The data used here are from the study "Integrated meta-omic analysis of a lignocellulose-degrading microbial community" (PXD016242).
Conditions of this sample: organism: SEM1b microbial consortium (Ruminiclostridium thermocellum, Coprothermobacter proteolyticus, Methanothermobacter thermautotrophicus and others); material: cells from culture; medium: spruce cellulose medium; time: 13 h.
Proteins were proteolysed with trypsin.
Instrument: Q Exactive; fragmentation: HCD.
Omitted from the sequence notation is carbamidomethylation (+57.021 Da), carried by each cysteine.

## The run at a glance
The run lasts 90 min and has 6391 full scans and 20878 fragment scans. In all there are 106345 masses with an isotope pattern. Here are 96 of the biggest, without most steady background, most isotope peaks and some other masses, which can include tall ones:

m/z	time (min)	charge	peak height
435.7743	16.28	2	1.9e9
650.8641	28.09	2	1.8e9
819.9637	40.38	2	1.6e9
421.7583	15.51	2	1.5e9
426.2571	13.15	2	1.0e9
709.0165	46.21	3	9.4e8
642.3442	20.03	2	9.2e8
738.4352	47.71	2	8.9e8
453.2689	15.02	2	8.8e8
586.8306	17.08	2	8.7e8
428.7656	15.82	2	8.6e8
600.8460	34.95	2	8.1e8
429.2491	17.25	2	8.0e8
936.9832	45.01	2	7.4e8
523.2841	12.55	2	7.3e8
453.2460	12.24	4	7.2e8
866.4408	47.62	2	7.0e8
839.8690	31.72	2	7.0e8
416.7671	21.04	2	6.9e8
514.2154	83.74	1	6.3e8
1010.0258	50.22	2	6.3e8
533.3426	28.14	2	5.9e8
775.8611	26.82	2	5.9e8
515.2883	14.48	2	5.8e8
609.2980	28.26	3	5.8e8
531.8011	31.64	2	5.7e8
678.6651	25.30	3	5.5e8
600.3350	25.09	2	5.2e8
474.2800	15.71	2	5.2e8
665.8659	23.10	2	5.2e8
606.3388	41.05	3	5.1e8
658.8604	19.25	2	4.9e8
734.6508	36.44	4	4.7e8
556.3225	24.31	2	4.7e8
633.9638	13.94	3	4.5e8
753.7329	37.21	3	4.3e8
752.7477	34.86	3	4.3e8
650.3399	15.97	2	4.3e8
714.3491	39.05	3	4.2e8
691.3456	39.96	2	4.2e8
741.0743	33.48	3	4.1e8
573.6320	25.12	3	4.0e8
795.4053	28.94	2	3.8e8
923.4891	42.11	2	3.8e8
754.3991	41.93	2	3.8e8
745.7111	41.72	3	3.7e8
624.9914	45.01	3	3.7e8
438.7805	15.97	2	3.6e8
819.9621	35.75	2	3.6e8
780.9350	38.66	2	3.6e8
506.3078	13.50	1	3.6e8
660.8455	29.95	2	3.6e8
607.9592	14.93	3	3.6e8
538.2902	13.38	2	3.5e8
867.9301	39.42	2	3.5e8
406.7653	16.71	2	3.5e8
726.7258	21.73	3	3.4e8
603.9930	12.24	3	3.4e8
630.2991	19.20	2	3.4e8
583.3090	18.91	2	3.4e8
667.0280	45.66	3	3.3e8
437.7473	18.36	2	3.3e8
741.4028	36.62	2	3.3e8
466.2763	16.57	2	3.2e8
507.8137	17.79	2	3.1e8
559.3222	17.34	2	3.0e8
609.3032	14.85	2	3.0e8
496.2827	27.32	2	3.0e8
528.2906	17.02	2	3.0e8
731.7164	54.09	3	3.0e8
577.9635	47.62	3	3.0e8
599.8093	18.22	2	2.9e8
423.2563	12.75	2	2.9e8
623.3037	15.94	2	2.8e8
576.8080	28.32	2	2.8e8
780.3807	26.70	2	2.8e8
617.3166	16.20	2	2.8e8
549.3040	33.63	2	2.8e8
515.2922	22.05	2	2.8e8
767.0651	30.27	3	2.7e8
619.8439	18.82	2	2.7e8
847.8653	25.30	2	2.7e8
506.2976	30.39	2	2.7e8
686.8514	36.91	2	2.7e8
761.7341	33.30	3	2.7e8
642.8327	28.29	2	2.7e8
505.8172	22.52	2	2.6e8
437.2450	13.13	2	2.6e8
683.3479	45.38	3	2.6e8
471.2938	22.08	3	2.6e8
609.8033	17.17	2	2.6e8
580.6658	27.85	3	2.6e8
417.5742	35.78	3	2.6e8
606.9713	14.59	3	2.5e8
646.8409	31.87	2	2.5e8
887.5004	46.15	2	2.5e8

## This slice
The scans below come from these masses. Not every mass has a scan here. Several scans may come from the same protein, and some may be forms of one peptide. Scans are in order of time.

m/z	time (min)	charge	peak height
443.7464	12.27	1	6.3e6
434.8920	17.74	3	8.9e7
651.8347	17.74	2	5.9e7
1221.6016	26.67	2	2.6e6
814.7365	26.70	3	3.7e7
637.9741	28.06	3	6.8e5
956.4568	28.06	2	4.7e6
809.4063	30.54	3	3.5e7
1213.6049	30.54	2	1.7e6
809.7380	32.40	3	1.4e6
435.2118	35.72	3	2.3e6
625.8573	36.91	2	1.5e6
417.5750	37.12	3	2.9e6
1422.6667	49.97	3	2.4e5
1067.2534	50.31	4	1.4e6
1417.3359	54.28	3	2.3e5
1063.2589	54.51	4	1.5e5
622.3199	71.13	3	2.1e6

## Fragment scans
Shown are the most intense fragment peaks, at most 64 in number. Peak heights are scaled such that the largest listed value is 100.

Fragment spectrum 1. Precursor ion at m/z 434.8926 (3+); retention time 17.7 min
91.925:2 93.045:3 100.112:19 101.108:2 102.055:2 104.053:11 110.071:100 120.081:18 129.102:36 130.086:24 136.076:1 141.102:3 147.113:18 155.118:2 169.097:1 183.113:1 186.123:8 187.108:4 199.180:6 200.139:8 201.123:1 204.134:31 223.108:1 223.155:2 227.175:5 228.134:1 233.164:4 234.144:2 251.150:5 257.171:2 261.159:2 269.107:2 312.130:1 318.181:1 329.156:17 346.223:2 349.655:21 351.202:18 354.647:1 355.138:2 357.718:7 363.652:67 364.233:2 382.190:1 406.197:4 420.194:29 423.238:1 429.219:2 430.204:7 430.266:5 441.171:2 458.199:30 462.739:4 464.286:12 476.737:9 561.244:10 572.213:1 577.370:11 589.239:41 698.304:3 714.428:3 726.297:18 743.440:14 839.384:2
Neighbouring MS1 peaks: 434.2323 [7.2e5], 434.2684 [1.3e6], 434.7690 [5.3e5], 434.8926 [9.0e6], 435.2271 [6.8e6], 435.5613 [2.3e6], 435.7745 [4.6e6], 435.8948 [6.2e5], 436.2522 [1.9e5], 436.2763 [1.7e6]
Sequence: RGDEMHLLFGK
Estimated confidence: near certain
Protein: ABC transporter related protein (Cthe_1862, A3DGK4, Acetivibrio thermocellus)
Matched peaks:
immonium H: 110.071
b6(2+): 363.652
b5: 589.239
y1-H2O: 129.102
y2: 204.134
b4: 458.199
b7(2+): 420.194
y1-NH3: 130.086
y3: 351.202
immonium F: 120.081
b6: 726.297
y1: 147.113
b3: 329.156
y4: 464.286
immonium M: 104.053
y5: 577.370
a5: 561.244
b8(2+): 476.737
y2-H2O: 186.123
y6(2+): 357.718
a4: 430.204
internal LL-CO: 199.180
internal LL: 227.175
internal HL: 251.150
y2-NH3: 187.108
internal LF-CO: 233.164
a6: 698.304
y6: 714.428
internal LF: 261.159
b4-NH3: 441.171
immonium E: 102.055
internal HL-CO: 223.155
b7: 839.384
b6-NH3(2+): 355.138
immonium K: 101.108
internal MH: 269.107
internal HLL: 364.233
prec-NH3(3+): 429.219
b5-NH3: 572.213
b3-NH3: 312.130
y7(2+): 423.238
b6-H2O(2+): 354.647
internal MHL: 382.190
internal LFG: 318.181

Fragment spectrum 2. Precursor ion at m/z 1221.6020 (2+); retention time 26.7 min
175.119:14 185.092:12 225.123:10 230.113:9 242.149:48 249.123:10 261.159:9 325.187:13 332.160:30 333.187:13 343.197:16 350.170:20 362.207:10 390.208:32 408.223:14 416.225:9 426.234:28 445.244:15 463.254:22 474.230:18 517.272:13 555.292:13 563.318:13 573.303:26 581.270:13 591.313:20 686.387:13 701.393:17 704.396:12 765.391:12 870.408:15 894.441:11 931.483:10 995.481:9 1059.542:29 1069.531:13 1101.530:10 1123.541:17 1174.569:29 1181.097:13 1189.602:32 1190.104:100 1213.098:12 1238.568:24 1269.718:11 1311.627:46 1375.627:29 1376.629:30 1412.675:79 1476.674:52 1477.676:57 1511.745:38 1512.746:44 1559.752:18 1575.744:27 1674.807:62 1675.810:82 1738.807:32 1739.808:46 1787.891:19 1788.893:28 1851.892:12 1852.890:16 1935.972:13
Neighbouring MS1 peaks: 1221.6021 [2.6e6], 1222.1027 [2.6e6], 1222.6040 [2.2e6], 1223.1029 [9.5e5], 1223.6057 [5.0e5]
Sequence: LQTTFIYVTHDQTEALTM(ox)GTR
Estimated confidence: near certain
Protein: ABC transporter related protein (Cthe_1862, A3DGK4, Acetivibrio thermocellus)
Matched peaks:
y15-CH4SO+i: 1675.810
y13-CH4SO: 1412.675
y15-CH4SO: 1674.807
y13+i: 1477.676
y13: 1476.674
b2: 242.149
y12-CH4SO: 1311.627
y15+i: 1739.808
y14-CH4SO+i: 1512.746
y14-CH4SO: 1511.745
y15: 1738.807
prec-CH4SO(2+): 1189.602
internal TTF-H2O: 332.160
y12+i: 1376.629
y10-CH4SO: 1059.542
y11-CH4SO: 1174.569
y12: 1375.627
b4-H2O: 426.234
y16-CH4SO+i: 1788.893
y14: 1575.744
b5-H2O: 573.303
y11: 1238.568
internal TTFI: 463.254
internal TTF: 350.170
b5: 591.313
y16-CH4SO: 1787.891
y10: 1123.541
y7-CH4SO: 701.393
b3: 343.197
y16+i: 1852.890
y1: 175.119
y3: 333.187
b6-H2O: 686.387
y5-CH4SO: 517.272
y5: 581.270
b3-H2O: 325.187
a5: 563.318
y16: 1851.892
prec-NH3(2+): 1213.098
b6: 704.396
y7: 765.391
y8: 894.441
internal TFI: 362.207
y9-CH4SO: 931.483
b2-NH3: 225.123
y4-CH4SO: 416.225
y9: 995.481

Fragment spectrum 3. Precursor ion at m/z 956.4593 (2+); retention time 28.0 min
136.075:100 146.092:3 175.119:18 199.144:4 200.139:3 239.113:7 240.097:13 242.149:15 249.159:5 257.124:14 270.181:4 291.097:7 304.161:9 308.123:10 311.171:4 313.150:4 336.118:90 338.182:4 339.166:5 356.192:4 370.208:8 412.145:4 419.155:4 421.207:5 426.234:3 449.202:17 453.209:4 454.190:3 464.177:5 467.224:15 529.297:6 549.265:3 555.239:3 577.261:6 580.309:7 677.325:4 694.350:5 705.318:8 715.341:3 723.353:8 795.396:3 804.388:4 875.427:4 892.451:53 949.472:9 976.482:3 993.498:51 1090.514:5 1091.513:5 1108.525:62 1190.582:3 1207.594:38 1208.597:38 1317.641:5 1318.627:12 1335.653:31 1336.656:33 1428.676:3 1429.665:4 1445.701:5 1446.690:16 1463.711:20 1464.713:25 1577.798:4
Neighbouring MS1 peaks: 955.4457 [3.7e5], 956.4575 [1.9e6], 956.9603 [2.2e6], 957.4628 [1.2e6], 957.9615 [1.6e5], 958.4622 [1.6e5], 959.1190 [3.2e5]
Sequence: DGYIQQVDTPTNLYER
Estimated confidence: near certain
Protein: ABC transporter related protein (Cthe_1862, A3DGK4, Acetivibrio thermocellus)
Matched peaks:
immonium Y: 136.075
b3: 336.118
y9: 1108.525
y7: 892.451
y8: 993.498
y10+i: 1208.597
y10: 1207.594
y11+i: 1336.656
y11: 1335.653
y12+i: 1464.713
y12: 1463.711
y1: 175.119
b4: 449.202
y12-NH3: 1446.690
y3: 467.224
internal IQ: 242.149
internal QQ: 257.124
y11-NH3: 1318.627
a3: 308.123
y2: 304.161
internal IQQ: 370.208
y12-H2O(2+): 723.353
b6: 705.318
y4: 580.309
b5: 577.261
y9-H2O+i: 1091.513
y9-H2O: 1090.514
y5: 694.350
a4: 421.207
y11-H2O: 1317.641
b13: 1445.701
internal QQV: 356.192
y7-NH3: 875.427
b7: 804.388
internal PTN: 313.150
y5-NH3: 677.325
internal PTNL: 426.234
y6: 795.396
a5: 549.265

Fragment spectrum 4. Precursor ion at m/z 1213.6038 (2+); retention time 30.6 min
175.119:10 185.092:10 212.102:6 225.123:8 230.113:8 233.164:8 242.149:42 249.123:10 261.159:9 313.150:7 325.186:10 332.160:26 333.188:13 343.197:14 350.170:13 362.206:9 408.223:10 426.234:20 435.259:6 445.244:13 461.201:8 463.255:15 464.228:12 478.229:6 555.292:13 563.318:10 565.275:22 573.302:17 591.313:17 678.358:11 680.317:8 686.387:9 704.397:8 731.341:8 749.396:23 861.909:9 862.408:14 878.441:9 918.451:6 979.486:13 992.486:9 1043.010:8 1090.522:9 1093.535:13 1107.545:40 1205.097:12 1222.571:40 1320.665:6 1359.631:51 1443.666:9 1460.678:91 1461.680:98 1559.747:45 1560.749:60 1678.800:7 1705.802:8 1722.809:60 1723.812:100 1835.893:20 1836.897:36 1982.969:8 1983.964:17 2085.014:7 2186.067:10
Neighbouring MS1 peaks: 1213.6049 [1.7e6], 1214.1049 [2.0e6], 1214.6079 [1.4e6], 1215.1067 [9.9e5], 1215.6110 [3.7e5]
Relative to scan 2, this peptide measures about 16.00 Da lighter. The peaks in common include scan 2's b2, b3, b5, b6, y1 and y3. Shifted by that mass: scan 2's y5 to 565.275, y7 to 749.396, y8 to 878.441, y9 to 979.486, y10 to 1107.545.
Sequence: LQTTFIYVTHDQTEALTMGTR
Estimated confidence: near certain
Protein: ABC transporter related protein (Cthe_1862, A3DGK4, Acetivibrio thermocellus)
Matched peaks:
y15+i: 1723.812
y13+i: 1461.680
y13: 1460.678
y15: 1722.809
y14+i: 1560.749
y12: 1359.631
y14: 1559.747
b2: 242.149
y10: 1107.545
y11: 1222.571
y16+i: 1836.897
internal TTF-H2O: 332.160
y7: 749.396
y5: 565.275
y16: 1835.893
b4-H2O: 426.234
b5-H2O: 573.302
y17+i: 1983.964
b5: 591.313
internal TTFI: 463.255
y15(2+)+i: 862.408
b3: 343.197
internal TTF: 350.170
y3: 333.188
y9: 979.486
y4: 464.228
prec-NH3(2+): 1205.097
y6: 678.358
b3-H2O: 325.186
a5: 563.318
y1: 175.119
internal TF: 249.123
y10-NH3: 1090.522
y15(2+): 861.909
y8: 878.441
internal TFI: 362.206
internal FI: 261.159
b6-H2O: 686.387
internal QT: 230.113
y17: 1982.969
internal FI-CO: 233.164
b6: 704.397
b2-NH3: 225.123
y12(2+): 680.317
internal QT-H2O: 212.102
y16(2+): 918.451
internal QTTF: 478.229

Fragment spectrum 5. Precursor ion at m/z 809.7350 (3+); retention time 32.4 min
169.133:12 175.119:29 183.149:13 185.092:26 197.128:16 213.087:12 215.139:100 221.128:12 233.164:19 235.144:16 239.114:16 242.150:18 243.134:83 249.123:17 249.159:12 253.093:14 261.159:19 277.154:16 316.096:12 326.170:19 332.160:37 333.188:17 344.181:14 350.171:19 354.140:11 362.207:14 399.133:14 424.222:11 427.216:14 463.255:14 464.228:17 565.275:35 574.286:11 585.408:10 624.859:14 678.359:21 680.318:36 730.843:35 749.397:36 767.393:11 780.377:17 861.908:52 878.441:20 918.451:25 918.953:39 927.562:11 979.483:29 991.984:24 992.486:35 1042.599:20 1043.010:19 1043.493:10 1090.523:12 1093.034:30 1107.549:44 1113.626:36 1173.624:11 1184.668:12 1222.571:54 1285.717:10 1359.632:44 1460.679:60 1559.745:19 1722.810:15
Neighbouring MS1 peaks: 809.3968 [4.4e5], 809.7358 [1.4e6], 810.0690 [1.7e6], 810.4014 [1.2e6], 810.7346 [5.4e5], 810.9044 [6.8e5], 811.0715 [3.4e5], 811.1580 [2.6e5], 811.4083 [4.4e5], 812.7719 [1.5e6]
Relative to scan 4, the neutral mass is about 0.99 Da heavier. The peaks in common include that scan's y11, y12, y12(2+), y13, y14, y15, y15(2+) and y16(2+). Moved by the same mass: that scan's b2 to 243.134, b3 to 344.181.
Sequence: LQ(deam)TTFIYVTHDQTEALTMGTR
Estimated confidence: near certain
Protein: ABC transporter related protein (Cthe_1862, A3DGK4, Acetivibrio thermocellus)
Matched peaks:
a2: 215.139
b2: 243.134
y13: 1460.679
y11: 1222.571
y15(2+): 861.908
y10: 1107.549
y12: 1359.632
y16(2+)+i: 918.953
internal TTF-H2O: 332.160
y12(2+): 680.318
y7: 749.397
y5: 565.275
y13(2+): 730.843
y17(2+)+i: 992.486
y19(2+): 1093.034
y9: 979.483
y1: 175.119
y16(2+): 918.451
y17(2+): 991.984
y6: 678.359
y8: 878.441
internal FI-CO: 233.164
b3-H2O: 326.170
internal TTF: 350.171
y14: 1559.745
internal FI: 261.159
y4: 464.228
y14(2+): 780.377
internal TF: 249.123
y3: 333.188
internal IY: 277.154
internal TH: 239.114
y15: 1722.810
internal TFI: 362.207
b3: 344.181
internal TTFI: 463.255
b4-H2O: 427.216
internal HD: 253.093
internal TF-CO: 221.128
internal IY-CO: 249.159
y10-NH3: 1090.523
internal THD: 354.140
internal FIY: 424.222
b5-H2O: 574.286

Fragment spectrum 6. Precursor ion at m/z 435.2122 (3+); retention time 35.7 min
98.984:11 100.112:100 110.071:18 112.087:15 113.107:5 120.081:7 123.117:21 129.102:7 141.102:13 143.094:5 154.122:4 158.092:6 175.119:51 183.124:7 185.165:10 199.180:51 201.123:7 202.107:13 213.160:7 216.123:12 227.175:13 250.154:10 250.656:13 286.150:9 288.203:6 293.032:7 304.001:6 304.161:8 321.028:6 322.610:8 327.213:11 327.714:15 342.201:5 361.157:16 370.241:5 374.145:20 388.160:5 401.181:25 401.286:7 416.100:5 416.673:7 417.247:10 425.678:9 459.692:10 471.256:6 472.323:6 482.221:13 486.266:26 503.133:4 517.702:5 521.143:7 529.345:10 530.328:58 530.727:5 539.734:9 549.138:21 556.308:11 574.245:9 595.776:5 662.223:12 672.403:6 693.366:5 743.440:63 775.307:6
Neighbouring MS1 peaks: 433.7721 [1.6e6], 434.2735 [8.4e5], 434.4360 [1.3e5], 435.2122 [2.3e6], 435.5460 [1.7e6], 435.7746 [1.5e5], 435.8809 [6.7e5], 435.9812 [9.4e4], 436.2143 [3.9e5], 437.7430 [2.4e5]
Sequence: ILDIEHLLER with an iron(III) ion in place of three protons (+52.911 Da); the site is not settled
Estimated confidence: very likely
Protein: ABC transporter related protein (Cthe_1862, A3DGK4, Acetivibrio thermocellus)
Matched peaks:
y4: 530.328
y1: 175.119
a2: 199.180
immonium H: 110.071
immonium R-NH3: 112.087
b2: 227.175
y3: 417.247
y2-H2O: 286.150
y2: 304.161
y1-NH3: 158.092
b3: 342.201
y9(2+): 595.776

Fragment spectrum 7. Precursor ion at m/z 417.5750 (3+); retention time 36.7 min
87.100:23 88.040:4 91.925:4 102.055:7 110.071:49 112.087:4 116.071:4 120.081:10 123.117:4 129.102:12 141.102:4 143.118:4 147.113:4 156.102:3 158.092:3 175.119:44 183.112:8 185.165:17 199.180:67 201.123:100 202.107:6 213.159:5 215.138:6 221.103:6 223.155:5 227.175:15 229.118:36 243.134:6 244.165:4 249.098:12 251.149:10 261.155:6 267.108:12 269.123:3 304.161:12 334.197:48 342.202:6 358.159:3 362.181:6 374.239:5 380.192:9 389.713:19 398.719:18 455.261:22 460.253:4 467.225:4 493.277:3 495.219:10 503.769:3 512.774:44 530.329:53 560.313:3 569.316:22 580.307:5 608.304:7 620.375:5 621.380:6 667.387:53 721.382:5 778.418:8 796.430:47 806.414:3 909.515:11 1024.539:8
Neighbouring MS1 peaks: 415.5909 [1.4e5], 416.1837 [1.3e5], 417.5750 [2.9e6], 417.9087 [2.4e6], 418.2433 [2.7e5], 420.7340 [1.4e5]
Compared with scan 6, this peptide measures about 52.91 Da lighter. Recurring here: scan 6's b2, b3, y1, y2 and y4. Moved by the same mass, divided by the ion's charge: scan 6's y9(2+) to 569.316.
Sequence: ILDIEHLLER
Estimated confidence: near certain
Protein: ABC transporter related protein (Cthe_1862, A3DGK4, Acetivibrio thermocellus)
Matched peaks:
internal LD-CO: 201.123
a2: 199.180
y4: 530.329
y5: 667.387
immonium H: 110.071
y5(2+): 334.197
y6: 796.430
y1: 175.119
y8(2+): 512.774
internal LD: 229.118
y9(2+): 569.316
y7(2+): 455.261
y6-H2O(2+): 389.713
y6(2+): 398.719
b2: 227.175
internal EH: 267.108
y2: 304.161
internal EH-H2O: 249.098
y7: 909.515
internal DIEH: 495.219
internal HL: 251.149
internal IEH: 380.192
y8: 1024.539
y6-H2O: 778.418
immonium E: 102.055
internal IE-CO: 215.138
internal IE: 243.134
internal IEH-H2O: 362.181
b3: 342.202
internal HL-CO: 223.155
b6: 721.382
immonium D: 88.040
immonium R-NH3: 112.087
y8-H2O(2+): 503.769
internal IEHL: 493.277
internal DIE: 358.159
y1-NH3: 158.092
y9-H2O(2+): 560.313

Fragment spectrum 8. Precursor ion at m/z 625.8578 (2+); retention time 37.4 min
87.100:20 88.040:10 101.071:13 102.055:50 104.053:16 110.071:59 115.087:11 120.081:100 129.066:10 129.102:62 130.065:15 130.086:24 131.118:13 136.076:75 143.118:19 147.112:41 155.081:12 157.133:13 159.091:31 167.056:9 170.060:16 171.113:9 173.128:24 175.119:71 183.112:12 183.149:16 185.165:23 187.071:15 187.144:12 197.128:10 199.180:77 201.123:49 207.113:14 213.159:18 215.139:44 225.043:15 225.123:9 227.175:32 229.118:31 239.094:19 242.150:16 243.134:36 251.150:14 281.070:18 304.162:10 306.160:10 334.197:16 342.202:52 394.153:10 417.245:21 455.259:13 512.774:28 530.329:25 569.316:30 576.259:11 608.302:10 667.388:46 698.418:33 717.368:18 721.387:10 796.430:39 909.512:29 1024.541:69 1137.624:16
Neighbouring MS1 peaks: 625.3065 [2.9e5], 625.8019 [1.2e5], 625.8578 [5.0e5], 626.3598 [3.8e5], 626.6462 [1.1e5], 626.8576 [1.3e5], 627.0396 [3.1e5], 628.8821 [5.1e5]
Same neutral mass as scan 7, in a different charge state. Recurring here: that scan's y5, y5(2+), y6, y7, y7(2+), y8, y8(2+) and y9(2+).
Sequence: ILDIEHLLER
Estimated confidence: near certain
Protein: ABC transporter related protein (Cthe_1862, A3DGK4, Acetivibrio thermocellus)
Matched peaks:
a2: 199.180
y1: 175.119
y8: 1024.541
immonium H: 110.071
b3: 342.202
immonium E: 102.055
y5: 667.388
y6: 796.430
b2: 227.175
y9(2+): 569.316
y7: 909.512
y8(2+): 512.774
y4: 530.329
y3: 417.245
y5(2+): 334.197
y9: 1137.624
y7(2+): 455.259
immonium D: 88.040
y2: 304.162
b6: 721.387

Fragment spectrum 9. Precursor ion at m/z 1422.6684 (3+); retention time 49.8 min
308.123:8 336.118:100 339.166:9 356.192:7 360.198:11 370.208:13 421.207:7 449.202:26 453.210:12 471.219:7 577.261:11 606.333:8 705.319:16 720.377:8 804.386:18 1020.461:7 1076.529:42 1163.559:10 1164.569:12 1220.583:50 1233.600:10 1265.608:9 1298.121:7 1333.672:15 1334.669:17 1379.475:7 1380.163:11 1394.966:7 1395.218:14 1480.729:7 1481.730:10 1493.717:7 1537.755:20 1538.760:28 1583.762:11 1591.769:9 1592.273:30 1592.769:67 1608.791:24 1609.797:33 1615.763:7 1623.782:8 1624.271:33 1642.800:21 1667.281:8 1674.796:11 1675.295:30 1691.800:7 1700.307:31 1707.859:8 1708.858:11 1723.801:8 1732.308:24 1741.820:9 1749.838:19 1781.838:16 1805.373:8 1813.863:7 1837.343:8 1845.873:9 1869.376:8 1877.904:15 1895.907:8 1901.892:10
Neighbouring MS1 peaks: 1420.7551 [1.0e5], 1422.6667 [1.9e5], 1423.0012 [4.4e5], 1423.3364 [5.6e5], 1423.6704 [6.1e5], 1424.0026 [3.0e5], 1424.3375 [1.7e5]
Against scan 3, the neutral mass is about 2354.08 Da heavier. Shared peaks include scan 3's b3, b4, b5, b6 and b7.
Sequence: DGYIQQVDTPTNLYERPCNM(ox)FVAGFIGSPQMNFVNAR
Estimated confidence: very likely
Protein: ABC transporter related protein (Cthe_1862, A3DGK4, Acetivibrio thermocellus)
Matched peaks:
b3: 336.118
y11: 1220.583
y9: 1076.529
y15+i: 1609.797
y14+i: 1538.760
b4: 449.202
y15: 1608.791
y14: 1537.755
b7: 804.386
y12+i: 1334.669
b6: 705.319
y12: 1333.672
internal IQQ: 370.208
y10+i: 1164.569
y3: 360.198
b5: 577.261
y16+i: 1708.858
y13+i: 1481.730
y10: 1163.559
y15-NH3: 1591.769
y5: 606.333
a3: 308.123
y6: 720.377
y16: 1707.859
internal QQVD: 471.219
a4: 421.207
internal QQV: 356.192
y13: 1480.729
b9: 1020.461

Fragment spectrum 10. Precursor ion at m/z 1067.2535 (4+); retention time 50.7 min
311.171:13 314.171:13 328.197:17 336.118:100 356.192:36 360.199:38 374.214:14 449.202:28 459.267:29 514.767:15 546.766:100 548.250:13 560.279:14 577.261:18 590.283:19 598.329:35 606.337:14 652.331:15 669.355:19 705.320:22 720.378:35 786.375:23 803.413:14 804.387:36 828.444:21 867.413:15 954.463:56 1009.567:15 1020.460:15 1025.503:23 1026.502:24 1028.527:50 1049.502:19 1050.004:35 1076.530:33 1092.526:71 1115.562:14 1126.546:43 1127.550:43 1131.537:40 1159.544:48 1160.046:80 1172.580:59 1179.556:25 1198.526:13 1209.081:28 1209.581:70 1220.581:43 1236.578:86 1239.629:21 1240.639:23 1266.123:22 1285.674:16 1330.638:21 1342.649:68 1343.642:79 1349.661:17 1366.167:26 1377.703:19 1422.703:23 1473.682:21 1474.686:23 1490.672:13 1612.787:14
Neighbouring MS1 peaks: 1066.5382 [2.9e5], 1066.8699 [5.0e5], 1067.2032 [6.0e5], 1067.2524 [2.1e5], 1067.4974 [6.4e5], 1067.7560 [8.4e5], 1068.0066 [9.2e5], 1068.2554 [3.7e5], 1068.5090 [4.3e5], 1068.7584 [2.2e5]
The same neutral mass as scan 9, in a different charge state. A modification may sit on another residue here, which would move the fragments between the two sites. The peaks in common include that scan's b4, b5, b6, b7, b9, y3, y5 and y6.
Sequence: DGYIQQVDTPTNLYERPCNMFVAGFIGSPQM(ox)NFVNAR
Estimated confidence: very likely
Protein: ABC transporter related protein (Cthe_1862, A3DGK4, Acetivibrio thermocellus)
Matched peaks:
y9(2+): 546.766
b3: 336.118
y11: 1236.578
y9: 1092.526
y11-CH4SO: 1172.580
y9-CH4SO: 1028.527
y3: 360.199
internal QQV: 356.192
b7: 804.387
y6: 720.378
y19-H2O(2+)+i: 1050.004
y4: 459.267
b4: 449.202
y10: 1179.556
b7-H2O: 786.375
b6: 705.320
y19-H2O(2+): 1049.502
y10(2+): 590.283
b5: 577.261
y12: 1349.661
y7: 867.413
y9-CH4SO(2+): 514.767
b9: 1020.460
y5: 606.337
y10-CH4SO: 1115.562
y7-CH4SO: 803.413
b20(2+): 1198.526

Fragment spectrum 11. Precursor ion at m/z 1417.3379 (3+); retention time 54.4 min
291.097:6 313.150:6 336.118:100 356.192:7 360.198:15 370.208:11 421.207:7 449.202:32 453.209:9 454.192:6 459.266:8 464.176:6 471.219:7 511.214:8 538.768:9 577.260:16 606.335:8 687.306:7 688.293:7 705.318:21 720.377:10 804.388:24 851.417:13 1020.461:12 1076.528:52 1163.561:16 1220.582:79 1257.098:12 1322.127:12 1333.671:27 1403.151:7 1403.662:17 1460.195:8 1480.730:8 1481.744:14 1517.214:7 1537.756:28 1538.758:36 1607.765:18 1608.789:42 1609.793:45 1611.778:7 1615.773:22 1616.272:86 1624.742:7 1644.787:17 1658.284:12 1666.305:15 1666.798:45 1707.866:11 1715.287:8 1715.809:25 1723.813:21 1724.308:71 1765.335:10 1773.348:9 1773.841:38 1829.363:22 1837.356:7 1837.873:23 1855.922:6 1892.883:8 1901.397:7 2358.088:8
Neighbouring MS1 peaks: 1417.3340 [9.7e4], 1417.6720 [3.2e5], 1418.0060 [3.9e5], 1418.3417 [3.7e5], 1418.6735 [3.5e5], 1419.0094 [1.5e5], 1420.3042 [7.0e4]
Relative to scan 9, this peptide measures about 15.99 Da lighter. Shared peaks include that scan's y9, y10, y11, y12, y13, y14, y15 and y16.
Sequence: DGYIQQVDTPTNLYERPCNMFVAGFIGSPQMNFVNAR
Estimated confidence: near certain
Protein: ABC transporter related protein (Cthe_1862, A3DGK4, Acetivibrio thermocellus)
Matched peaks:
b3: 336.118
y11: 1220.582
y30(2+)+i: 1724.308
y9: 1076.528
y15+i: 1609.793
y15: 1608.789
y31(2+)+i: 1773.841
y14+i: 1538.758
b4: 449.202
y14: 1537.756
y12: 1333.671
b7: 804.388
y32(2+)+i: 1837.873
y28(2+): 1615.773
b6: 705.318
y30(2+): 1723.813
y24(2+)+i: 1403.662
b5: 577.260
y10: 1163.561
y3: 360.198
y13+i: 1481.744
y7: 851.417
b9: 1020.461
y22(2+): 1257.098
internal IQQ: 370.208
y16: 1707.866
y6: 720.377
y9(2+): 538.768
y31(2+): 1773.348
y13: 1480.730
y30-NH3(2+): 1715.287
y5: 606.335
y4: 459.266
y33-NH3(2+): 1892.883
y24(2+): 1403.151
y32(2+): 1837.356
internal QQV: 356.192
b6-H2O: 687.306
a4: 421.207
b6-NH3: 688.293
y33(2+): 1901.397
internal QQVD: 471.219
internal PTN: 313.150

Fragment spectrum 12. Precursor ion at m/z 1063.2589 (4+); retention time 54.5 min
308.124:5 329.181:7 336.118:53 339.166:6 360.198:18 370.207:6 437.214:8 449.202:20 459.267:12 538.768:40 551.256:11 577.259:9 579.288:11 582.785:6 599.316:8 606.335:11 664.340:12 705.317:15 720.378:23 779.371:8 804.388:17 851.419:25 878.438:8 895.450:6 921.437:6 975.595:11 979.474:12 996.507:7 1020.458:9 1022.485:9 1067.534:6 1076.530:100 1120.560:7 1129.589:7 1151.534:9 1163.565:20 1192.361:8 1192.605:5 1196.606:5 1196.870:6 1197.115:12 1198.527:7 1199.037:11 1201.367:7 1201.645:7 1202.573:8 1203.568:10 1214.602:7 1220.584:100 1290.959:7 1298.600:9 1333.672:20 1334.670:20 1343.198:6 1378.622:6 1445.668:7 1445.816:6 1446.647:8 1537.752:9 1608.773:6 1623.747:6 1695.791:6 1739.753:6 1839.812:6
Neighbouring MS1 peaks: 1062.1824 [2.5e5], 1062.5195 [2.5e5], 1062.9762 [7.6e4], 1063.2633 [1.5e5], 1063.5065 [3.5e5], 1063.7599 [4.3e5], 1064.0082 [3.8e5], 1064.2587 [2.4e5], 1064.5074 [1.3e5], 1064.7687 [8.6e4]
The same neutral mass as scan 11, in a different charge state and at about the same time. Recurring here: that scan's y6, y7, y9, y9(2+), y10, y11, y12 and y14.
Sequence: DGYIQQVDTPTNLYERPCNMFVAGFIGSPQMNFVNAR
Estimated confidence: very likely
Protein: ABC transporter related protein (Cthe_1862, A3DGK4, Acetivibrio thermocellus)
Matched peaks:
y9: 1076.530
y11: 1220.584
b3: 336.118
y9(2+): 538.768
y7: 851.419
y6: 720.378
y10: 1163.565
y12+i: 1334.670
b4: 449.202
y12: 1333.672
y3: 360.198
b7: 804.388
b6: 705.317
y4: 459.267
y8: 979.474
b20(2+)+i: 1199.037
y5: 606.335
y11-NH3: 1203.568
b9: 1020.458
b5: 577.259
y14: 1537.752
y11-H2O: 1202.573
internal TNL: 329.181
b20(2+): 1198.527
internal IQQ: 370.207
a3: 308.124

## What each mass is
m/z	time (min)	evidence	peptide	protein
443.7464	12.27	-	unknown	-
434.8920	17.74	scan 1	RGDEMHLLFGK	ABC transporter related protein (A3DGK4)
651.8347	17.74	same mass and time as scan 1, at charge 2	RGDEMHLLFGK	ABC transporter related protein (A3DGK4)
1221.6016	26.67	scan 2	LQTTFIYVTHDQTEALTM(ox)GTR	ABC transporter related protein (A3DGK4)
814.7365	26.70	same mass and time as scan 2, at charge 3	LQTTFIYVTHDQTEALTM(ox)GTR	ABC transporter related protein (A3DGK4)
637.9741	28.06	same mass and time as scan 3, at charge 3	DGYIQQVDTPTNLYER	ABC transporter related protein (A3DGK4)
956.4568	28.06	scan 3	DGYIQQVDTPTNLYER	ABC transporter related protein (A3DGK4)
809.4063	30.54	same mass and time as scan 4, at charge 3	LQTTFIYVTHDQTEALTMGTR	ABC transporter related protein (A3DGK4)
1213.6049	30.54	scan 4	LQTTFIYVTHDQTEALTMGTR	ABC transporter related protein (A3DGK4)
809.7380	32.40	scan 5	LQ(deam)TTFIYVTHDQTEALTMGTR	ABC transporter related protein (A3DGK4)
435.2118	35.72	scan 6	ILDIEHLLER, carrying an iron(III) ion in place of three protons (+52.911 Da) at an undetermined site	ABC transporter related protein (A3DGK4)
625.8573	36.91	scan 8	ILDIEHLLER	ABC transporter related protein (A3DGK4)
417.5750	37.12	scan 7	ILDIEHLLER	ABC transporter related protein (A3DGK4)
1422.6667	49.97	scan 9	DGYIQQVDTPTNLYERPCNM(ox)FVAGFIGSPQMNFVNAR	ABC transporter related protein (A3DGK4)
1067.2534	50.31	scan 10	DGYIQQVDTPTNLYERPCNMFVAGFIGSPQM(ox)NFVNAR	ABC transporter related protein (A3DGK4)
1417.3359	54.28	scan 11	DGYIQQVDTPTNLYERPCNMFVAGFIGSPQMNFVNAR	ABC transporter related protein (A3DGK4)
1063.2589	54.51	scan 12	DGYIQQVDTPTNLYERPCNMFVAGFIGSPQMNFVNAR	ABC transporter related protein (A3DGK4)
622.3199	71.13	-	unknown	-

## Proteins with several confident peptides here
- Scans 1, 2, 3, 4, 5, 6, 7, 8, 9, 10, 11 and 12: 5 peptides of ABC transporter related protein (Cthe_1862, A3DGK4, Acetivibrio thermocellus). These scans cover residues 121-130, 184-204, 210-246 and 250-260 of its 370 residues.